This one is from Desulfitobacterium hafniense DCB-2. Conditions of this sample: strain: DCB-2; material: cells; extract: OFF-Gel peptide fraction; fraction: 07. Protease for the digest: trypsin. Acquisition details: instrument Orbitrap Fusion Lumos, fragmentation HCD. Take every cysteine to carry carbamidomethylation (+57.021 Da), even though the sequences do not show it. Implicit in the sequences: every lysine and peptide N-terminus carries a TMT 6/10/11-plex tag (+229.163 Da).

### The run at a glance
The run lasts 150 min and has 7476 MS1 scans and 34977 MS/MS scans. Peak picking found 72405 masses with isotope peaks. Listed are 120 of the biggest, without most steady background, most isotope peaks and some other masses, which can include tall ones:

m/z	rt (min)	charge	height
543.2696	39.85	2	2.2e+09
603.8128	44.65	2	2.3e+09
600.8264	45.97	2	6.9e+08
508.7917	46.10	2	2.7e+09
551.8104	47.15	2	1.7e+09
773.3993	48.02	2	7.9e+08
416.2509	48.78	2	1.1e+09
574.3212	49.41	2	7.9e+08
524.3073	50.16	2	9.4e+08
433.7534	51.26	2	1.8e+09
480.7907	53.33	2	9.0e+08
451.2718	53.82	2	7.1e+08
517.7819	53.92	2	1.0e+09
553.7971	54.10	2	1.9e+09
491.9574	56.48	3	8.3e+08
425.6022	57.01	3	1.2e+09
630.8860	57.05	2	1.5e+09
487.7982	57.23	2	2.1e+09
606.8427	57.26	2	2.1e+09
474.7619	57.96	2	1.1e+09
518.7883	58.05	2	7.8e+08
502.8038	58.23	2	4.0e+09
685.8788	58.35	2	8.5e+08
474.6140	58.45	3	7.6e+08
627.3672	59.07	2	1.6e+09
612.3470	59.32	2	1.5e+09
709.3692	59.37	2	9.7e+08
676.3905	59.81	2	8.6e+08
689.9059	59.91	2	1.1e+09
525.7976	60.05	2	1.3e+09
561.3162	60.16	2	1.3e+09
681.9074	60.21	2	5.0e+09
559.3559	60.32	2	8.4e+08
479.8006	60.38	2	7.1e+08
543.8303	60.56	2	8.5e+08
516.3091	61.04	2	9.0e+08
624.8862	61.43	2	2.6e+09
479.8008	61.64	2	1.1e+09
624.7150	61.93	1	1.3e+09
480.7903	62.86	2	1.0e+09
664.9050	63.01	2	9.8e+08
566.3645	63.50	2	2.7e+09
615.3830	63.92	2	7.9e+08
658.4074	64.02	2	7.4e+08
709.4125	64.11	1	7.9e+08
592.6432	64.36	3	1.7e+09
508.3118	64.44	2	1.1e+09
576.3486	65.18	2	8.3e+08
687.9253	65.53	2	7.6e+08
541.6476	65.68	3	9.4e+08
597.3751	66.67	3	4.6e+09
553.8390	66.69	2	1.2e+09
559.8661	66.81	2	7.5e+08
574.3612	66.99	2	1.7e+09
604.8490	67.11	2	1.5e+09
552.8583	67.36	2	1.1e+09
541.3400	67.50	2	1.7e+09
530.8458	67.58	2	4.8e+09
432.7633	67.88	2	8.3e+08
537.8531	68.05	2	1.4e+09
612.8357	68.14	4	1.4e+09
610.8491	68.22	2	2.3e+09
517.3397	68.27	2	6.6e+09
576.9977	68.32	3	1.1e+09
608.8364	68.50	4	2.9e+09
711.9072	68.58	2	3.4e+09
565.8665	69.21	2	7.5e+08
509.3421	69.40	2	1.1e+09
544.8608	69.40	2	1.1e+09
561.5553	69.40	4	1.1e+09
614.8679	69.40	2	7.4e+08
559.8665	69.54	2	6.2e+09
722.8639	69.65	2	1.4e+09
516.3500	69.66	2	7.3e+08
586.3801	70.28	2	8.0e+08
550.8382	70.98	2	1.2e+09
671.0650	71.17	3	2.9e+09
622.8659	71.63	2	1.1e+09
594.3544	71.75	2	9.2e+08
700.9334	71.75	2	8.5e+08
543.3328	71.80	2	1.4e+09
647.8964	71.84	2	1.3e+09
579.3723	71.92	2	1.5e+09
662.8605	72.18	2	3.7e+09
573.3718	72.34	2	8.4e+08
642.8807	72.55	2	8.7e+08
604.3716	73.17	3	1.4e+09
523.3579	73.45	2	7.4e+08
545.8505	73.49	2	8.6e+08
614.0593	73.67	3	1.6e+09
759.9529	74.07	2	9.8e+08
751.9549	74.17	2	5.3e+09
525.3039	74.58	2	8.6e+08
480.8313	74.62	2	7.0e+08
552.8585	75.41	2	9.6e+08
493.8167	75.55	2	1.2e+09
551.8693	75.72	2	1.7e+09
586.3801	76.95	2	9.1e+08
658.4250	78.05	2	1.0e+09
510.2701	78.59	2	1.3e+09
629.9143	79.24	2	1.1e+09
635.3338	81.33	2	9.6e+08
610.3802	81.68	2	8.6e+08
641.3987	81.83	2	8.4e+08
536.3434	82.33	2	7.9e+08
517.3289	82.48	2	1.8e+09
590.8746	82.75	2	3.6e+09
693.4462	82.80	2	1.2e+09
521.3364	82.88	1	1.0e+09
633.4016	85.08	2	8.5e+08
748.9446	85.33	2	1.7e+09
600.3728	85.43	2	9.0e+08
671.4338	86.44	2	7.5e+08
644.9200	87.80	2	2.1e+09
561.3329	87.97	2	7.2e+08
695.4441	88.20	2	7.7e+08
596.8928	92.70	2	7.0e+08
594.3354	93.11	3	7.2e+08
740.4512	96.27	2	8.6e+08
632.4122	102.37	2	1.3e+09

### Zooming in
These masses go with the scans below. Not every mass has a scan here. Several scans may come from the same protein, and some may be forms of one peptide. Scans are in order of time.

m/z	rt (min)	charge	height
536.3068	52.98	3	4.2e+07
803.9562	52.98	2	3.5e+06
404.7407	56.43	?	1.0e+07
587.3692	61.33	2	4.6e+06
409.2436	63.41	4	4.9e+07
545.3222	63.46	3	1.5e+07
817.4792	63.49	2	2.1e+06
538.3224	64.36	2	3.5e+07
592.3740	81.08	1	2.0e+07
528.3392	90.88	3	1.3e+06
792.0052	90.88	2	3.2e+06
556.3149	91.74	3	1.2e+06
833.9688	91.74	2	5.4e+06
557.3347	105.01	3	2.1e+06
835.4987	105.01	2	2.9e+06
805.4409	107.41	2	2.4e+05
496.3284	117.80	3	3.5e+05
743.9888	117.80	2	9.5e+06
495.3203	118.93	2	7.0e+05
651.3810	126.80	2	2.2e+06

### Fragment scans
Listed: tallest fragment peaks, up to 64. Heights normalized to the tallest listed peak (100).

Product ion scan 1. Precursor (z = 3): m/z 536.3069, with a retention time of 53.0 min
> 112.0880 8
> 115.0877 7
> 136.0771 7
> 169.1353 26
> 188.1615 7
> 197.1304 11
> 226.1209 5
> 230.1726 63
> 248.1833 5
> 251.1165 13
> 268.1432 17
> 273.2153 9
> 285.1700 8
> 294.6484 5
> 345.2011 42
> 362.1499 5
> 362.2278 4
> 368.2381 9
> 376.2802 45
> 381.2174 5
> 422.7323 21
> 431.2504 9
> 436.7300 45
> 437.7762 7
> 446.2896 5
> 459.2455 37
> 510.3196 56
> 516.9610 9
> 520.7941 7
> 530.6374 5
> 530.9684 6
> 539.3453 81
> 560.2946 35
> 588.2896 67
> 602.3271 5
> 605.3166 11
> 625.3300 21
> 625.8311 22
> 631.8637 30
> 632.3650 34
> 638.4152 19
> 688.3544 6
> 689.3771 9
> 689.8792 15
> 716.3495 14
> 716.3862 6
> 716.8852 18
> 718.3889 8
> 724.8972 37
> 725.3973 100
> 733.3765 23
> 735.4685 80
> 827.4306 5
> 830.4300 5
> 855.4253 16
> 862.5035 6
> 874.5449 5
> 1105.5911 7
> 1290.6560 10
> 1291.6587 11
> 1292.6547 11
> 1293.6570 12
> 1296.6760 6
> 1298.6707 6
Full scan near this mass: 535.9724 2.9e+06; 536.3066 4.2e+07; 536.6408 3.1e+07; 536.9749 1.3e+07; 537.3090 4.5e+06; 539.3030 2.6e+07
Interpreted peaks:
mz,ion
376.2802,y1 +K
539.3453,y2 +Y
638.4152,y3 +V
735.4685,y4 +P
368.2381,y4++
446.2896,y5++ +R
510.3196,y6++ +Q
631.8637,y8++ +NE
345.2011,b1 +D
459.2455,b2 +N
588.2896,b3 +E
716.3495,b4 +Q
436.7300,b5++ +R
874.5449,y5-NH3
437.7762,y5-NH3++
855.4253,b5-NH3
431.2504,a2
560.2946,a3
688.3544,a4
530.6374,p-NH3+++
169.1353,internal-PV-CO
197.1304,internal-PV
285.1700,internal-QR
112.0880,Imm-R-NH3
136.0771,Imm-Y
230.1726,tag ion
530.9684,p-NH3+++ iso1
632.3650,y8++ iso1
Candidates, best first:
1. DNEQRPVYK - 0.99
From: UspA domain protein (Dhaf_1164, B8G108)

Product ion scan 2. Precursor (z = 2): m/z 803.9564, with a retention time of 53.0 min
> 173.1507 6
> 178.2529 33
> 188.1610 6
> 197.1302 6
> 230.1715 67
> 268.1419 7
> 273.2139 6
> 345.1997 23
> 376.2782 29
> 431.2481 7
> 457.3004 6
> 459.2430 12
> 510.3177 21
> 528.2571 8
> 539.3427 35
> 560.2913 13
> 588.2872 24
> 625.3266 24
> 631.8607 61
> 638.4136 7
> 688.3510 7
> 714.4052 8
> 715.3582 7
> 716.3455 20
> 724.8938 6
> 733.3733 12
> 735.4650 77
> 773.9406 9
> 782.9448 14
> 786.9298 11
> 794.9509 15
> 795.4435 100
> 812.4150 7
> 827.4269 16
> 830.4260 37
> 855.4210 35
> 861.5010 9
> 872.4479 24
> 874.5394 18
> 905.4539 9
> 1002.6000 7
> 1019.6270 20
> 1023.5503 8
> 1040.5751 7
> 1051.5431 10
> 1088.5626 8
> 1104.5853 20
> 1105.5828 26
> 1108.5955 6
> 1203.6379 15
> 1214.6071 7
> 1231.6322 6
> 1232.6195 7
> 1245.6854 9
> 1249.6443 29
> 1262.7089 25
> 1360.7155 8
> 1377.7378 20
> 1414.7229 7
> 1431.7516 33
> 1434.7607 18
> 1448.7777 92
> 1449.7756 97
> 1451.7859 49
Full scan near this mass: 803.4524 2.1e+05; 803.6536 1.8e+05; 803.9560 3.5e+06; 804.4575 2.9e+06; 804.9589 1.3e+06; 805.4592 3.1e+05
The same neutral mass as scan 1, in a different charge state and at about the same time. Shared peaks include scan 1's b3, b4, y1, y2, y3, y4, y6++ and y8++.
Interpreted peaks:
mz,ion
376.2782,y1 +K
539.3427,y2 +Y
638.4136,y3 +V
735.4650,y4 +P
1019.6270,y6 +QR
510.3177,y6++
1262.7089,y8 +NE
631.8607,y8++
345.1997,b1 +D
459.2430,b2 +N
588.2872,b3 +E
716.3455,b4 +Q
872.4479,b5 +R
1231.6322,b8 +PVY
874.5394,y5-NH3
1002.6000,y6-NH3
1245.6854,y8-NH3
855.4210,b5-NH3
1051.5431,b7-NH3
1214.6071,b8-NH3
431.2481,a2
560.2913,a3
688.3510,a4
1203.6379,a8
794.9509,p-H2O++
795.4435,p-NH3++
197.1302,internal-PV
528.2571,internal-NEQR
230.1715,tag ion
Candidates, best first:
1. DNEQRPVYK - 0.99
From: UspA domain protein (Dhaf_1164, B8G108)

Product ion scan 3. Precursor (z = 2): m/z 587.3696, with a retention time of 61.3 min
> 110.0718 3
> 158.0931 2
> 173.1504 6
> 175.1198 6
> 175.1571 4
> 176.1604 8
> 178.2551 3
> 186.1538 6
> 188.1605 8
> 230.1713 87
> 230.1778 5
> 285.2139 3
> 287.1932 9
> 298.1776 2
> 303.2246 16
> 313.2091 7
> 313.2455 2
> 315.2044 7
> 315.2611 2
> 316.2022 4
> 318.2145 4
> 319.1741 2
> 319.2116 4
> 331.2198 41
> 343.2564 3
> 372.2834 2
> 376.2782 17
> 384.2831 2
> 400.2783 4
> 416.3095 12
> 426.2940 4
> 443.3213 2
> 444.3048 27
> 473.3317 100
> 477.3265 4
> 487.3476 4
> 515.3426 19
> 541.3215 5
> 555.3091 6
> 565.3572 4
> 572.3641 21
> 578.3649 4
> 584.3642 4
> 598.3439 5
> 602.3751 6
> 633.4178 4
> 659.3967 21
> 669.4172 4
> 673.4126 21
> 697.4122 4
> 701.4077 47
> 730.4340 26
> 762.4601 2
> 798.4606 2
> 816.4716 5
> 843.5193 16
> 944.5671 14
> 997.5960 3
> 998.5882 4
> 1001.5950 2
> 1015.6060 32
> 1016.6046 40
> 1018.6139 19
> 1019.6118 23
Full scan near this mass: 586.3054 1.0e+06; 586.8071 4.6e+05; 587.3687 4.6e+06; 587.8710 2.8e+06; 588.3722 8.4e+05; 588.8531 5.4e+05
Interpreted peaks:
mz,ion
376.2782,y1 +K
473.3317,y2 +P
602.3751,y3 +E
659.3967,y4 +G
730.4340,y5 +A
843.5193,y6 +I
331.2198,b1 +T
444.3048,b2 +I
515.3426,b3 +A
572.3641,b4 +G
701.4077,b5 +E
798.4606,b6 +P
584.3642,y3-H2O
426.2940,b2-H2O
303.2246,a1
416.3095,a2
487.3476,a3
673.4126,a5
578.3649,p-H2O++
230.1713,tag ion
Candidates, best first:
1. TIAGEPK - 0.99
From: ABC transporter related (Dhaf_2848, B8FXF2)

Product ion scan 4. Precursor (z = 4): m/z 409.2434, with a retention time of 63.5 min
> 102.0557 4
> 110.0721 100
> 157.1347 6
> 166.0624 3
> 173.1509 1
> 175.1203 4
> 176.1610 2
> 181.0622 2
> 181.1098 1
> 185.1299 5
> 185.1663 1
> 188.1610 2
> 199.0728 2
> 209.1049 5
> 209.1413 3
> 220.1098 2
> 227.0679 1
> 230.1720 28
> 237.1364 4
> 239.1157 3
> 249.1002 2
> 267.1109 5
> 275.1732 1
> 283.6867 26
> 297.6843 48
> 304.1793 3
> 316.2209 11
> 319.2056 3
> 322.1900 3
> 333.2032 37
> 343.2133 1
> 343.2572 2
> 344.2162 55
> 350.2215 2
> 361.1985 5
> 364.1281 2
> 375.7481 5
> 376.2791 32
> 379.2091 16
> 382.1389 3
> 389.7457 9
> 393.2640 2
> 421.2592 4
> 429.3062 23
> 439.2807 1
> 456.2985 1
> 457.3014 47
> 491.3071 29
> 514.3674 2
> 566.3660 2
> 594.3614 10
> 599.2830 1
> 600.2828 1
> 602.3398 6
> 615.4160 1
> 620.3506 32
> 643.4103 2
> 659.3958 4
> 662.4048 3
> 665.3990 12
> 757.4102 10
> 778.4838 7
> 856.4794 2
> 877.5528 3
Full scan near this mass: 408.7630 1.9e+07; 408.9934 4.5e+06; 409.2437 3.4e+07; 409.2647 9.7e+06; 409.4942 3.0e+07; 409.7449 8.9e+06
Interpreted peaks:
mz,ion
376.2791,y1 +K
491.3071,y2 +D
620.3506,y3 +E
757.4102,y4 +H
379.2091,y4++
856.4794,y5 +V
344.2162,b1 +N
457.3014,b2 +L
594.3614,b3 +H
297.6843,b3++
665.3990,b4 +A
333.2032,b4++
778.4838,b5 +L
389.7457,b5++
877.5528,b6 +V
439.2807,b6++
602.3398,y3-H2O
316.2209,a1
429.3062,a2
566.3660,a3
157.1347,internal-AL-CO
181.1098,internal-HA-CO
185.1299,internal-AL
209.1049,internal-HA
209.1413,internal-VH-CO
237.1364,internal-VH
239.1157,internal-HE-CO
249.1002,internal-HE-H2O
267.1109,internal-HE
322.1900,internal-LHA
350.2215,internal-LVH
364.1281,internal-HED-H2O
382.1389,internal-HED
421.2592,internal-HALV
102.0557,Imm-E
110.0721,Imm-H
230.1720,tag ion
Candidates, best first:
1. NLHALVHEDK - 0.99
From: Isoleucine--tRNA ligase (ileS, B8FT35)

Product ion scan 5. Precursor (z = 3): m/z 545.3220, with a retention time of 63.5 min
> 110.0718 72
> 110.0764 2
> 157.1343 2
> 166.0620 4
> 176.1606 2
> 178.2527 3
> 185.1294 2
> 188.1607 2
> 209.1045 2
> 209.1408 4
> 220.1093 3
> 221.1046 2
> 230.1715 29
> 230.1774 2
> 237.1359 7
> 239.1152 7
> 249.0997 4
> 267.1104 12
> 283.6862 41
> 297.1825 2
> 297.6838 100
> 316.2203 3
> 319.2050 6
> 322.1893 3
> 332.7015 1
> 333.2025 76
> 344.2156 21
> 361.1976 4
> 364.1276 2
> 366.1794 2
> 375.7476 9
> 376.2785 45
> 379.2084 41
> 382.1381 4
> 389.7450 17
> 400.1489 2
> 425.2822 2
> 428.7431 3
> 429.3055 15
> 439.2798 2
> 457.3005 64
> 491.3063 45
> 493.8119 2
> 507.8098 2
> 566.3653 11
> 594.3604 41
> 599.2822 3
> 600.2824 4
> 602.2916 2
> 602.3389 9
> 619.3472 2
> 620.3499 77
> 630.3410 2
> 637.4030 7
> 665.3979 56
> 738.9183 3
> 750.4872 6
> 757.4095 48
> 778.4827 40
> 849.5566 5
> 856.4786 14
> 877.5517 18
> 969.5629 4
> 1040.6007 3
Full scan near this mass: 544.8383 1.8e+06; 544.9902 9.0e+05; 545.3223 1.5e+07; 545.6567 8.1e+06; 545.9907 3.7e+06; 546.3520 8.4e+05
Same neutral mass as scan 4, at another charge and at about the same time. Shared peaks include that scan's b6, b6++, y1, y2, y3, y4, y4++ and y5.
Interpreted peaks:
mz,ion
376.2785,y1 +K
491.3063,y2 +D
620.3499,y3 +E
757.4095,y4 +H
379.2084,y4++
856.4786,y5 +V
428.7431,y5++
969.5629,y6 +L
1040.6007,y7 +A
344.2156,b1 +N
457.3005,b2 +L
594.3604,b3 +H
297.6838,b3++
665.3979,b4 +A
333.2025,b4++
778.4827,b5 +L
389.7450,b5++
877.5517,b6 +V
439.2798,b6++
507.8098,b7++ +H
602.3389,y3-H2O
316.2203,a1
429.3055,a2
566.3653,a3
637.4030,a4
750.4872,a5
849.5566,a6
157.1343,internal-AL-CO
185.1294,internal-AL
209.1045,internal-HA
209.1408,internal-VH-CO
237.1359,internal-VH
239.1152,internal-HE-CO
249.0997,internal-HE-H2O
267.1104,internal-HE
322.1893,internal-LHA
364.1276,internal-HED-H2O
366.1794,internal-VHE
382.1381,internal-HED
110.0718,Imm-H
230.1715,tag ion
Candidates, best first:
1. NLHALVHEDK - 0.99
From: Isoleucine--tRNA ligase (ileS, B8FT35)

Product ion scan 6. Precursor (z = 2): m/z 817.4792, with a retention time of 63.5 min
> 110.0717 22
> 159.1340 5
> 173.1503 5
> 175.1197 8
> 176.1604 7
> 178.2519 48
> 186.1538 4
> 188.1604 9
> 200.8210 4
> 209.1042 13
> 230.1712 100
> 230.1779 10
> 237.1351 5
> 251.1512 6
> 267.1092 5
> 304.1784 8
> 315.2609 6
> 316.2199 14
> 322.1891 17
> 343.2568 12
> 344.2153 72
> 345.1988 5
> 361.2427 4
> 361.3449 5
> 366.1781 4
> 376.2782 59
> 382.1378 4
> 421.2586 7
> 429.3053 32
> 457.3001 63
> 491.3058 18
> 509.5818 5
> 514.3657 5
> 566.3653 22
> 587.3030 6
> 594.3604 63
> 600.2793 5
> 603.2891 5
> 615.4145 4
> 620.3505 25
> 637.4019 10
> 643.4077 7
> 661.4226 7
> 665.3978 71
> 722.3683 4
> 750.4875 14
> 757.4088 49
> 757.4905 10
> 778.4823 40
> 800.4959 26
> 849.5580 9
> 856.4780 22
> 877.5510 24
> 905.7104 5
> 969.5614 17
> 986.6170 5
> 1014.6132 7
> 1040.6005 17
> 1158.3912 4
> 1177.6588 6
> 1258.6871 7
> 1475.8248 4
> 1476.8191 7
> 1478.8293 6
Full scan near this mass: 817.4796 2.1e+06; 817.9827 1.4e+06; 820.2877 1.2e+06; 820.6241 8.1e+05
The same neutral mass as scan 5, in a different charge state and at about the same time. Shared peaks include scan 5's b6, y1, y2, y3, y4, y5, y6 and y7.
Interpreted peaks:
mz,ion
376.2782,y1 +K
491.3058,y2 +D
620.3505,y3 +E
757.4088,y4 +H
856.4780,y5 +V
969.5614,y6 +L
1040.6005,y7 +A
1177.6588,y8 +H
344.2153,b1 +N
457.3001,b2 +L
594.3604,b3 +H
665.3978,b4 +A
778.4823,b5 +L
877.5510,b6 +V
1014.6132,b7 +H
1258.6871,b9 +ED
316.2199,a1
429.3053,a2
566.3653,a3
637.4019,a4
750.4875,a5
849.5580,a6
986.6170,a7
209.1042,internal-HA
237.1351,internal-VH
251.1512,internal-LH
267.1092,internal-HE
322.1891,internal-LHA
366.1781,internal-VHE
382.1378,internal-HED
421.2586,internal-HALV
110.0717,Imm-H
230.1712,tag ion
Candidates, best first:
1. NLHALVHEDK - 0.99
From: Isoleucine--tRNA ligase (ileS, B8FT35)

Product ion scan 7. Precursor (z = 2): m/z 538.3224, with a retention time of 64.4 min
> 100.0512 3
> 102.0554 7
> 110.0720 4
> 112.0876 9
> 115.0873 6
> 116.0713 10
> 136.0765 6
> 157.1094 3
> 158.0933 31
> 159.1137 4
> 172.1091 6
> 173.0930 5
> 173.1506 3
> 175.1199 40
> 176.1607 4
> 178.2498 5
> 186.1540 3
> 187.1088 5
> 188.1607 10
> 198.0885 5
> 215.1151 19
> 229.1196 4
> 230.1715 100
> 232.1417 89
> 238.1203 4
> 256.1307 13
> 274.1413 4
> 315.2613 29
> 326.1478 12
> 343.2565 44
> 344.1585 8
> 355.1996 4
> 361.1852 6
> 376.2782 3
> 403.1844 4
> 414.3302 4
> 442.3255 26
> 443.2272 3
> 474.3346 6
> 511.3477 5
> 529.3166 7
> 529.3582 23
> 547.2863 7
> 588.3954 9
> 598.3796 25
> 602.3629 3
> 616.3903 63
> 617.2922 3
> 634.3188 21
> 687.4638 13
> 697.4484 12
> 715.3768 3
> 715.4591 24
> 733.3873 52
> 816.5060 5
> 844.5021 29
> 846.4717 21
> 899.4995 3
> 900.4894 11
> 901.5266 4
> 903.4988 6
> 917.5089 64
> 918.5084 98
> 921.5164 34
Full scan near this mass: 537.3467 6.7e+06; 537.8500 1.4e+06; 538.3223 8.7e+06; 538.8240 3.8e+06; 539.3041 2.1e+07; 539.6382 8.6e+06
Interpreted peaks:
mz,ion
175.1199,y1 +R
232.1417,y2 +G
361.1852,y3 +E
547.2863,y5 +SV
634.3188,y6 +S
733.3873,y7 +V
343.2565,b1 +I
442.3255,b2 +V
529.3582,b3 +S
616.3903,b4 +S
715.4591,b5 +V
844.5021,b6 +E
901.5266,b7 +G
157.1094,y1-H2O
158.0933,y1-NH3
215.1151,y2-NH3
344.1585,y3-NH3
443.2272,y4-NH3
617.2922,y6-NH3
715.3768,y7-H2O
511.3477,b3-H2O
598.3796,b4-H2O
697.4484,b5-H2O
315.2613,a1
414.3302,a2
588.3954,a4
687.4638,a5
816.5060,a6
529.3166,p-H2O++
159.1137,internal-VS-CO
187.1088,internal-VS
229.1196,internal-VE
256.1307,internal-VSS-H2O
274.1413,internal-VSS
403.1844,internal-SSVE
102.0554,Imm-E
112.0876,Imm-R-NH3
230.1715,tag ion
Candidates, best first:
1. IVSSVEGR - 0.99
From: Anthranilate synthase (Dhaf_4375, B8FVH8)

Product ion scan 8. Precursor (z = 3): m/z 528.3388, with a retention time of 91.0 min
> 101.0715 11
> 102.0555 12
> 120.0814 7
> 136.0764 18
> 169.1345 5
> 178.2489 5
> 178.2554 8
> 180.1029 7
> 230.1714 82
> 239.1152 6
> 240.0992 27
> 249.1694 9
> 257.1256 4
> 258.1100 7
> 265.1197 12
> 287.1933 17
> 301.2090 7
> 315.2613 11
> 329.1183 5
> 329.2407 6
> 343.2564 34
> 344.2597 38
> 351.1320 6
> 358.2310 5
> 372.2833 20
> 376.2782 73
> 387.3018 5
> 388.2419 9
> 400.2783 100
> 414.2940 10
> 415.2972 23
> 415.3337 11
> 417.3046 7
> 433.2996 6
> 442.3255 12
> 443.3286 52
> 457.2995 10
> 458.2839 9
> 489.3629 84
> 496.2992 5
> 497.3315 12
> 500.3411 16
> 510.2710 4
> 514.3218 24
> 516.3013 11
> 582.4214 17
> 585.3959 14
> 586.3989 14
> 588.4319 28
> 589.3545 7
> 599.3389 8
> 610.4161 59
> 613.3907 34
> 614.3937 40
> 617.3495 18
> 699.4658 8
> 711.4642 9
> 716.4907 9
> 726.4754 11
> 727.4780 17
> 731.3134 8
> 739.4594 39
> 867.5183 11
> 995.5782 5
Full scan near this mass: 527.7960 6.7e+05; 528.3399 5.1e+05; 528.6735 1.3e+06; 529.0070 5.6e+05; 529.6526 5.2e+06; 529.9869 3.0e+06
Interpreted peaks:
mz,ion
376.2782,y1 +K
489.3629,y2 +I
588.4319,y3 +V
716.4907,y4 +Q
287.1933,b1 +G
400.2783,b2 +L
497.3315,b3 +P
610.4161,b4 +I
739.4594,b5 +E
867.5183,b6 +Q
995.5782,b7 +Q
699.4658,y4-NH3
372.2833,a2
582.4214,a4
711.4642,a5
101.0715,Imm-Q
102.0555,Imm-E
230.1714,tag ion
Candidates, best first:
1. GLPIEQQVIK - 0.99
From: Isoleucine--tRNA ligase (ileS, B8FT35)

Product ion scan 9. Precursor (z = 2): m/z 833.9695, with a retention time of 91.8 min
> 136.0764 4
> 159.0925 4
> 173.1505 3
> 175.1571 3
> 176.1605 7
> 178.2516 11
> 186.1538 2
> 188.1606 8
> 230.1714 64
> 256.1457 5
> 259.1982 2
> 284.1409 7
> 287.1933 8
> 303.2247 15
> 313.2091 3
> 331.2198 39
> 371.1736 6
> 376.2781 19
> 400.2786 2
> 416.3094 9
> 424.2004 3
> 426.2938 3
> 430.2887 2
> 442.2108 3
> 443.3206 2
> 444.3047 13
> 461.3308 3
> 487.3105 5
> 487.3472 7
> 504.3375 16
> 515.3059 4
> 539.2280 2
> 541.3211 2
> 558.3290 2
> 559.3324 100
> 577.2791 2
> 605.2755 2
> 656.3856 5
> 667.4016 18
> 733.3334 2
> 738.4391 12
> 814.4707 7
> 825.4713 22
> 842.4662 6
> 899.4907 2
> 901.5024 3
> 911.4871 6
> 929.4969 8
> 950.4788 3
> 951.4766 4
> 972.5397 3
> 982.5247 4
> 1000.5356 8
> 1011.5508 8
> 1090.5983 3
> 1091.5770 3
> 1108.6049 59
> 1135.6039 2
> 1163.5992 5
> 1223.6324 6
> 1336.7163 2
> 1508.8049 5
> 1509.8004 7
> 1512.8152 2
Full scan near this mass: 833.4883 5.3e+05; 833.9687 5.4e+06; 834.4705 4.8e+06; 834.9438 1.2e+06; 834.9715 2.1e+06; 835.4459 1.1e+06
Interpreted peaks:
mz,ion
376.2781,y1 +K
504.3375,y2 +Q
667.4016,y3 +Y
738.4391,y4 +A
825.4713,y5 +S
1011.5508,y6 +W
1108.6049,y7 +P
1223.6324,y8 +D
1336.7163,y9 +I
331.2198,b1 +T
444.3047,b2 +I
559.3324,b3 +D
656.3856,b4 +P
842.4662,b5 +W
929.4969,b6 +S
1000.5356,b7 +A
1163.5992,b8 +Y
487.3105,y2-NH3
1090.5983,y7-H2O
1091.5770,y7-NH3
426.2938,b2-H2O
541.3211,b3-H2O
911.4871,b6-H2O
982.5247,b7-H2O
303.2247,a1
416.3094,a2
814.4707,a5
901.5024,a6
972.5397,a7
1135.6039,a8
256.1457,internal-PW-CO
284.1409,internal-PW
371.1736,internal-PWS
442.2108,internal-PWSA
605.2755,internal-PWSAY
733.3334,internal-PWSAYQ
136.0764,Imm-Y
159.0925,Imm-W
230.1714,tag ion
Candidates, best first:
1. TIDPWSAYQK - 0.99
From: Anthranilate synthase (Dhaf_4375, B8FVH8)

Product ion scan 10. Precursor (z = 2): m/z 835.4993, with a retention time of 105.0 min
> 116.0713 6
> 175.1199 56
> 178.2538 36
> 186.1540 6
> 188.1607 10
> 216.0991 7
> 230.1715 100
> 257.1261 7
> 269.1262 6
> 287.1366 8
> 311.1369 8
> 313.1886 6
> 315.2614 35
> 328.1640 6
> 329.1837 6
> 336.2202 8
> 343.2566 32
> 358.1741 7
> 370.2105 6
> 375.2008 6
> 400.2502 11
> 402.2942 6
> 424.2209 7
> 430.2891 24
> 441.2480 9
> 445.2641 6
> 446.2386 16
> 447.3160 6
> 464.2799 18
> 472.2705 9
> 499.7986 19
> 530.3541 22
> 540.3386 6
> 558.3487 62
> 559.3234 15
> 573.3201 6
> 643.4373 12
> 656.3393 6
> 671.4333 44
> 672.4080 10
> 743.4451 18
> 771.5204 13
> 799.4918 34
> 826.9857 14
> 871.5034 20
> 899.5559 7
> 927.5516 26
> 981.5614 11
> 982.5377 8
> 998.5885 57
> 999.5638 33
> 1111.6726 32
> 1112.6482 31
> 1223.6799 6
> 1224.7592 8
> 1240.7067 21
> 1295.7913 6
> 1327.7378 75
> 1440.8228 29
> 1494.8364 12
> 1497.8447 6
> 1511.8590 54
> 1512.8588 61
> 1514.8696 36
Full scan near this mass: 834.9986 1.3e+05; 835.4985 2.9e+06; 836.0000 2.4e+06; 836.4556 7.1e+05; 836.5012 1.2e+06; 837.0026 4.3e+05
Interpreted peaks:
mz,ion
175.1199,y1 +R
375.2008,y3 +AE
446.2386,y4 +A
559.3234,y5 +I
672.4080,y6 +I
743.4451,y7 +A
871.5034,y8 +Q
999.5638,y9 +Q
1112.6482,y10 +L
1240.7067,y11 +Q
1327.7378,y12 +S
343.2566,b1 +L
430.2891,b2 +S
558.3487,b3 +Q
671.4333,b4 +L
799.4918,b5 +Q
927.5516,b6 +Q
998.5885,b7 +A
1111.6726,b8 +I
1224.7592,b9 +I
1295.7913,b10 +A
287.1366,y2-NH3
358.1741,y3-NH3
982.5377,y9-NH3
1223.6799,y11-NH3
540.3386,b3-H2O
981.5614,b7-NH3
315.2614,a1
402.2942,a2
530.3541,a3
643.4373,a4
899.5559,a6
826.9857,p-NH3++
216.0991,internal-SQ
257.1261,internal-QQ
313.1886,internal-QAI
328.1640,internal-QQA
329.1837,internal-SQL
370.2105,internal-QLQ
441.2480,internal-LQQA
230.1715,tag ion
Candidates, best first:
1. LSQLQQAIIAAER - 0.99
From: ABC transporter related (Dhaf_2848, B8FXF2)

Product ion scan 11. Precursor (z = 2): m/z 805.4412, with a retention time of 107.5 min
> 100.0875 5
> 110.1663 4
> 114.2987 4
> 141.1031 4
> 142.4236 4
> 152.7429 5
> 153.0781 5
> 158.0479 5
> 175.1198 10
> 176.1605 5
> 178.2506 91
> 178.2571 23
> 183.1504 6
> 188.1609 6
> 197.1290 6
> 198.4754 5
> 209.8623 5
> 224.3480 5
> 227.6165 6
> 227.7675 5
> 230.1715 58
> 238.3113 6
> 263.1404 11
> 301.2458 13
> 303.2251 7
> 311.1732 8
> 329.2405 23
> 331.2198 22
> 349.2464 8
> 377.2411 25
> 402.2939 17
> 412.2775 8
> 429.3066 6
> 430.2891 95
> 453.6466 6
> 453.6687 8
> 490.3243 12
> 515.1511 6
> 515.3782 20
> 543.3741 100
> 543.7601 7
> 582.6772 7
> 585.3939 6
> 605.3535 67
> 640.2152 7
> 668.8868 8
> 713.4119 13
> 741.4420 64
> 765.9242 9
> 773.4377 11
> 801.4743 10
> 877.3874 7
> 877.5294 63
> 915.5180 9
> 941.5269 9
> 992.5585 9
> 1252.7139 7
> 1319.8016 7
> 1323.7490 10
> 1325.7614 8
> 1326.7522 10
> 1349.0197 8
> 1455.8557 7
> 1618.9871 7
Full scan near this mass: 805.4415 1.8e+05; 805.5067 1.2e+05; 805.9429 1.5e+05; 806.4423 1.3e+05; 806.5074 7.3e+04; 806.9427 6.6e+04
Interpreted peaks:
mz,ion
175.1198,y1 +R
377.2411,b1 +F
490.3243,b2 +I
605.3535,b3 +D
801.4743,b5 +PV
915.5180,b6 +N
941.5269,y8-CH4SO
349.2464,a1
773.4377,p-CH4SO++
230.1715,tag ion
Candidates, best first:
1. FIDPVNM[+15.9949]ILM[+15.9949]R - 0.70
From: ABC transporter related (Dhaf_2848, B8FXF2), if the peptide is right

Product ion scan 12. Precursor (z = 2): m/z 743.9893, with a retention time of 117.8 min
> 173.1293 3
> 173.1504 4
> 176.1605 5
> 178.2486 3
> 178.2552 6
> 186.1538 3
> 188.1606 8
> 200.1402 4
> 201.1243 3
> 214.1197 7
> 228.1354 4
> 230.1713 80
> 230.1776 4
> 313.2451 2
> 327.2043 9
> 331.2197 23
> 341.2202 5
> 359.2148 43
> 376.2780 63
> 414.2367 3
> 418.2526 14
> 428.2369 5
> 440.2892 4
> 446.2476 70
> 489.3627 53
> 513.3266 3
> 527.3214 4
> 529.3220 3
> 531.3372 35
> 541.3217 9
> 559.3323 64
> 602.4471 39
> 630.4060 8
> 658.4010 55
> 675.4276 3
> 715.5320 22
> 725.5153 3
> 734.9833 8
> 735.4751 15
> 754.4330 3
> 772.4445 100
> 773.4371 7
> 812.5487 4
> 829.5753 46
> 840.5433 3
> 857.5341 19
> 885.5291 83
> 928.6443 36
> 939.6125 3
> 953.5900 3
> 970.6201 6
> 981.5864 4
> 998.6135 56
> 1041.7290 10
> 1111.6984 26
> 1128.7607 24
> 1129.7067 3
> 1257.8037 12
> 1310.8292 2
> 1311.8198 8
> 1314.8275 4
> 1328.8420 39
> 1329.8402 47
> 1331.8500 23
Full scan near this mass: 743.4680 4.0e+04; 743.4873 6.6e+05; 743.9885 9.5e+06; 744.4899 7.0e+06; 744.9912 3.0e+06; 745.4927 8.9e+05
Interpreted peaks:
mz,ion
376.2780,y1 +K
489.3627,y2 +L
602.4471,y3 +L
715.5320,y4 +L
829.5753,y5 +N
928.6443,y6 +V
1041.7290,y7 +I
1128.7607,y8 +S
359.2148,b1 +E
446.2476,b2 +S
559.3323,b3 +I
658.4010,b4 +V
772.4445,b5 +N
885.5291,b6 +L
998.6135,b7 +L
1111.6984,b8 +L
812.5487,y5-NH3
428.2369,b2-H2O
541.3217,b3-H2O
754.4330,b5-H2O
981.5864,b7-NH3
331.2197,a1
418.2526,a2
531.3372,a3
630.4060,a4
857.5341,a6
970.6201,a7
734.9833,p-H2O++
735.4751,p-NH3++
173.1293,internal-SI-CO
200.1402,internal-NL-CO
201.1243,internal-SI
214.1197,internal-VN
228.1354,internal-NL
327.2043,internal-IVN
341.2202,internal-NLL
414.2367,internal-SIVN
440.2892,internal-IVNL
230.1713,tag ion
Candidates, best first:
1. ESIVNLLLK - 0.99
From: UspA domain protein (Dhaf_1164, B8G108)

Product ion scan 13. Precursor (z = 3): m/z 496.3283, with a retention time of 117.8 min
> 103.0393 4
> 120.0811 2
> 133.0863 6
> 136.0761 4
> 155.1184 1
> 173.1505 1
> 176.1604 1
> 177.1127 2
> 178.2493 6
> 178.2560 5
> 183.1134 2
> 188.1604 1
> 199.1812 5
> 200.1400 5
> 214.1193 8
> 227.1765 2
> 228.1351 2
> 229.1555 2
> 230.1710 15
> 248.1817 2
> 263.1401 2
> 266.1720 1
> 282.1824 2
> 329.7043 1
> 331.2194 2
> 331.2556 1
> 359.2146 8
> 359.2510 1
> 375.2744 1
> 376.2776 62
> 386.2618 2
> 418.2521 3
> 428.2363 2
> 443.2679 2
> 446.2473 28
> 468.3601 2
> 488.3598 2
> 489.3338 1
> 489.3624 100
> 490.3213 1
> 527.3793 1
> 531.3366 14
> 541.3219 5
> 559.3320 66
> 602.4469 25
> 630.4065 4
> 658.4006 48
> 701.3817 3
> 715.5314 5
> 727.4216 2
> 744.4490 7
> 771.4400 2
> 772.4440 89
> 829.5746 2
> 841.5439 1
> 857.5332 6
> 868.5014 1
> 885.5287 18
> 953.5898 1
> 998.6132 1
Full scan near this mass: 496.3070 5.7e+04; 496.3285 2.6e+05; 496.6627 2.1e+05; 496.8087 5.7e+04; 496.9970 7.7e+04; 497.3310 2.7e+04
Same neutral mass as scan 12, at another charge and at about the same time. Recurring here: scan 12's b5, b6, b7, y1, y2, y3, y4 and y5.
Interpreted peaks:
mz,ion
376.2776,y1 +K
489.3624,y2 +L
602.4469,y3 +L
715.5314,y4 +L
829.5746,y5 +N
359.2146,b1 +E
446.2473,b2 +S
559.3320,b3 +I
658.4006,b4 +V
772.4440,b5 +N
885.5287,b6 +L
998.6132,b7 +L
359.2510,y1-NH3
428.2363,b2-H2O
541.3219,b3-H2O
868.5014,b6-NH3
331.2194,a1
418.2521,a2
531.3366,a3
630.4065,a4
744.4490,a5
857.5332,a6
490.3213,p-H2O+++
199.1812,internal-LL-CO
200.1400,internal-NL-CO
214.1193,internal-VN
227.1765,internal-LL
228.1351,internal-NL
230.1710,tag ion
Candidates, best first:
1. ESIVNLLLK - 0.99
From: UspA domain protein (Dhaf_1164, B8G108)

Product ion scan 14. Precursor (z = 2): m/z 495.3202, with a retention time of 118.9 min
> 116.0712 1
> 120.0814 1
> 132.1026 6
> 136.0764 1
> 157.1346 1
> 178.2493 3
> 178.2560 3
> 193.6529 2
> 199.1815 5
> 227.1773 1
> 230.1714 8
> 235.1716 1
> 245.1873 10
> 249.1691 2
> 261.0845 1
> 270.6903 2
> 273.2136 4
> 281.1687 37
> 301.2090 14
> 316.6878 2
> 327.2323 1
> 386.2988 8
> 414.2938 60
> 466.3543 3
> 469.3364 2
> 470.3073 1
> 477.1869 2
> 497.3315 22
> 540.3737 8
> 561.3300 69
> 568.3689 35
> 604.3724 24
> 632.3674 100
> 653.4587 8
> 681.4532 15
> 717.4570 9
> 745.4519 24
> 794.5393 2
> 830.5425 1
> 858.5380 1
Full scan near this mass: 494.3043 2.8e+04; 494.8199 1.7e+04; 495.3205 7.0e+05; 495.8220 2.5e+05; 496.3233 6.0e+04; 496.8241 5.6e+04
Interpreted peaks:
mz,ion
132.1026,y1 +I
245.1873,y2 +L
301.2090,b1 +A
414.2938,b2 +I
561.3300,b3 +M[+15.9949]
632.3674,b4 +A
745.4519,b5 +L
858.5380,b6 +L
227.1773,y2-H2O
497.3315,b3-CH4SO
568.3689,b4-CH4SO
681.4532,b5-CH4SO
794.5393,b6-CH4SO
273.2136,a1
386.2988,a2
604.3724,a4
717.4570,a5
830.5425,a6
230.1714,tag ion
Candidates, best first:
1. AIM[+15.9949]ALLI - 0.99
From: Ornithine carbamoyltransferase (Dhaf_0794, B8FWX1)

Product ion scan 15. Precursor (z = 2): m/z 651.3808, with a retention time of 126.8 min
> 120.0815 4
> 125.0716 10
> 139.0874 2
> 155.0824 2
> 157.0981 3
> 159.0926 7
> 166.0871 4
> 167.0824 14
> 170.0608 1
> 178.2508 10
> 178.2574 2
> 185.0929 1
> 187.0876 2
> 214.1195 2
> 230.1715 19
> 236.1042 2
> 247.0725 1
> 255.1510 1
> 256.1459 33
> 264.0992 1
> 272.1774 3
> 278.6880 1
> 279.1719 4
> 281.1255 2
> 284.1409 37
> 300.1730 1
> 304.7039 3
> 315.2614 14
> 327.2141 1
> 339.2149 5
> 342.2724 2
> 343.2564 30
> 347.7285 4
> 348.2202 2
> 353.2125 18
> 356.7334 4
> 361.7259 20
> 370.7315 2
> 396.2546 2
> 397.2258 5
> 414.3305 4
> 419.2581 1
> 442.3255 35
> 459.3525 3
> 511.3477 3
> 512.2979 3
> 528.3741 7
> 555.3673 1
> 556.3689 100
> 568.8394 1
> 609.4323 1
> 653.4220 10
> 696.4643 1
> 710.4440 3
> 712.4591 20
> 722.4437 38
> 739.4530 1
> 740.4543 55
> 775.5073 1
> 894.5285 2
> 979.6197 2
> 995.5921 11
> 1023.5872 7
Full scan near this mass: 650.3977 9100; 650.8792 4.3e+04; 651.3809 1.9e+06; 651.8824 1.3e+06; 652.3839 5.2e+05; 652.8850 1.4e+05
Interpreted peaks:
mz,ion
166.0871,y1 +F
279.1719,y2 +L
343.2564,b1 +I
442.3255,b2 +V
556.3689,b3 +N
653.4220,b4 +P
740.4543,b5 +S
1023.5872,b7 +PW
722.4437,b5-H2O
315.2614,a1
414.3305,a2
528.3741,a3
712.4591,a5
995.5921,a7
157.0981,internal-PS-CO
167.0824,internal-PS-H2O
185.0929,internal-PS
214.1195,internal-VN
256.1459,internal-PW-CO
272.1774,internal-WL-CO
284.1409,internal-PW
300.1730,internal-WL
397.2258,internal-PWL
120.0815,Imm-F
159.0926,Imm-W
230.1715,tag ion
Candidates, best first:
1. IVNPSPWLF - 0.99
From: Anthranilate synthase (Dhaf_4375, B8FVH8)

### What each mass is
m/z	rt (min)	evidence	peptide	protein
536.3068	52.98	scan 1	DNEQRPVYK	UspA domain protein (B8G108)
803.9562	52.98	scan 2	DNEQRPVYK	UspA domain protein (B8G108)
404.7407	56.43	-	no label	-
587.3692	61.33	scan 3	TIAGEPK	ABC transporter related (B8FXF2)
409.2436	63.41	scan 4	NLHALVHEDK	ileS
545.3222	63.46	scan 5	NLHALVHEDK	ileS
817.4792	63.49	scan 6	NLHALVHEDK	ileS
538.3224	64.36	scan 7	IVSSVEGR	Anthranilate synthase (B8FVH8)
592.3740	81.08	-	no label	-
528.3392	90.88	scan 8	GLPIEQQVIK	ileS
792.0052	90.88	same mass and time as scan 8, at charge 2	GLPIEQQVIK	ileS
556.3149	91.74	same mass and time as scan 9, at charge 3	TIDPWSAYQK	Anthranilate synthase (B8FVH8)
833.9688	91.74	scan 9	TIDPWSAYQK	Anthranilate synthase (B8FVH8)
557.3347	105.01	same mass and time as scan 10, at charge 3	LSQLQQAIIAAER	ABC transporter related (B8FXF2)
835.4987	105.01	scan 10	LSQLQQAIIAAER	ABC transporter related (B8FXF2)
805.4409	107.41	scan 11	FIDPVNM[+15.9949]ILM[+15.9949]R (uncertain)	ABC transporter related (B8FXF2), if the peptide is right
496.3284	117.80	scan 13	ESIVNLLLK	UspA domain protein (B8G108)
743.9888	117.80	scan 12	ESIVNLLLK	UspA domain protein (B8G108)
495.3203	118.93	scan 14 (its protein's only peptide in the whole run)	AIM[+15.9949]ALLI	Ornithine carbamoyltransferase (B8FWX1) (rests on one peptide)
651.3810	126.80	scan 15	IVNPSPWLF	Anthranilate synthase (B8FVH8)

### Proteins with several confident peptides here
- Scans 1, 2, 12 and 13: 2 peptides of UspA domain protein (Dhaf_1164, B8G108). These scans cover residues 80-88 and 118-126 of its 227 residues.
- Scans 3 and 10: 2 peptides of ABC transporter related (Dhaf_2848, B8FXF2). These scans cover residues 317-329 and 514-520 of its 606 residues. Scan 11 may belong here too.
- Scans 4, 5, 6 and 8: 2 peptides of Isoleucine--tRNA ligase (ileS, B8FT35). These scans cover residues 98-107 and 379-388 of its 922 residues.
- Scans 7, 9 and 15: 3 peptides of Anthranilate synthase (Dhaf_4375, B8FVH8). These scans cover residues 246-255, 258-266 and 363-370 of its 477 residues.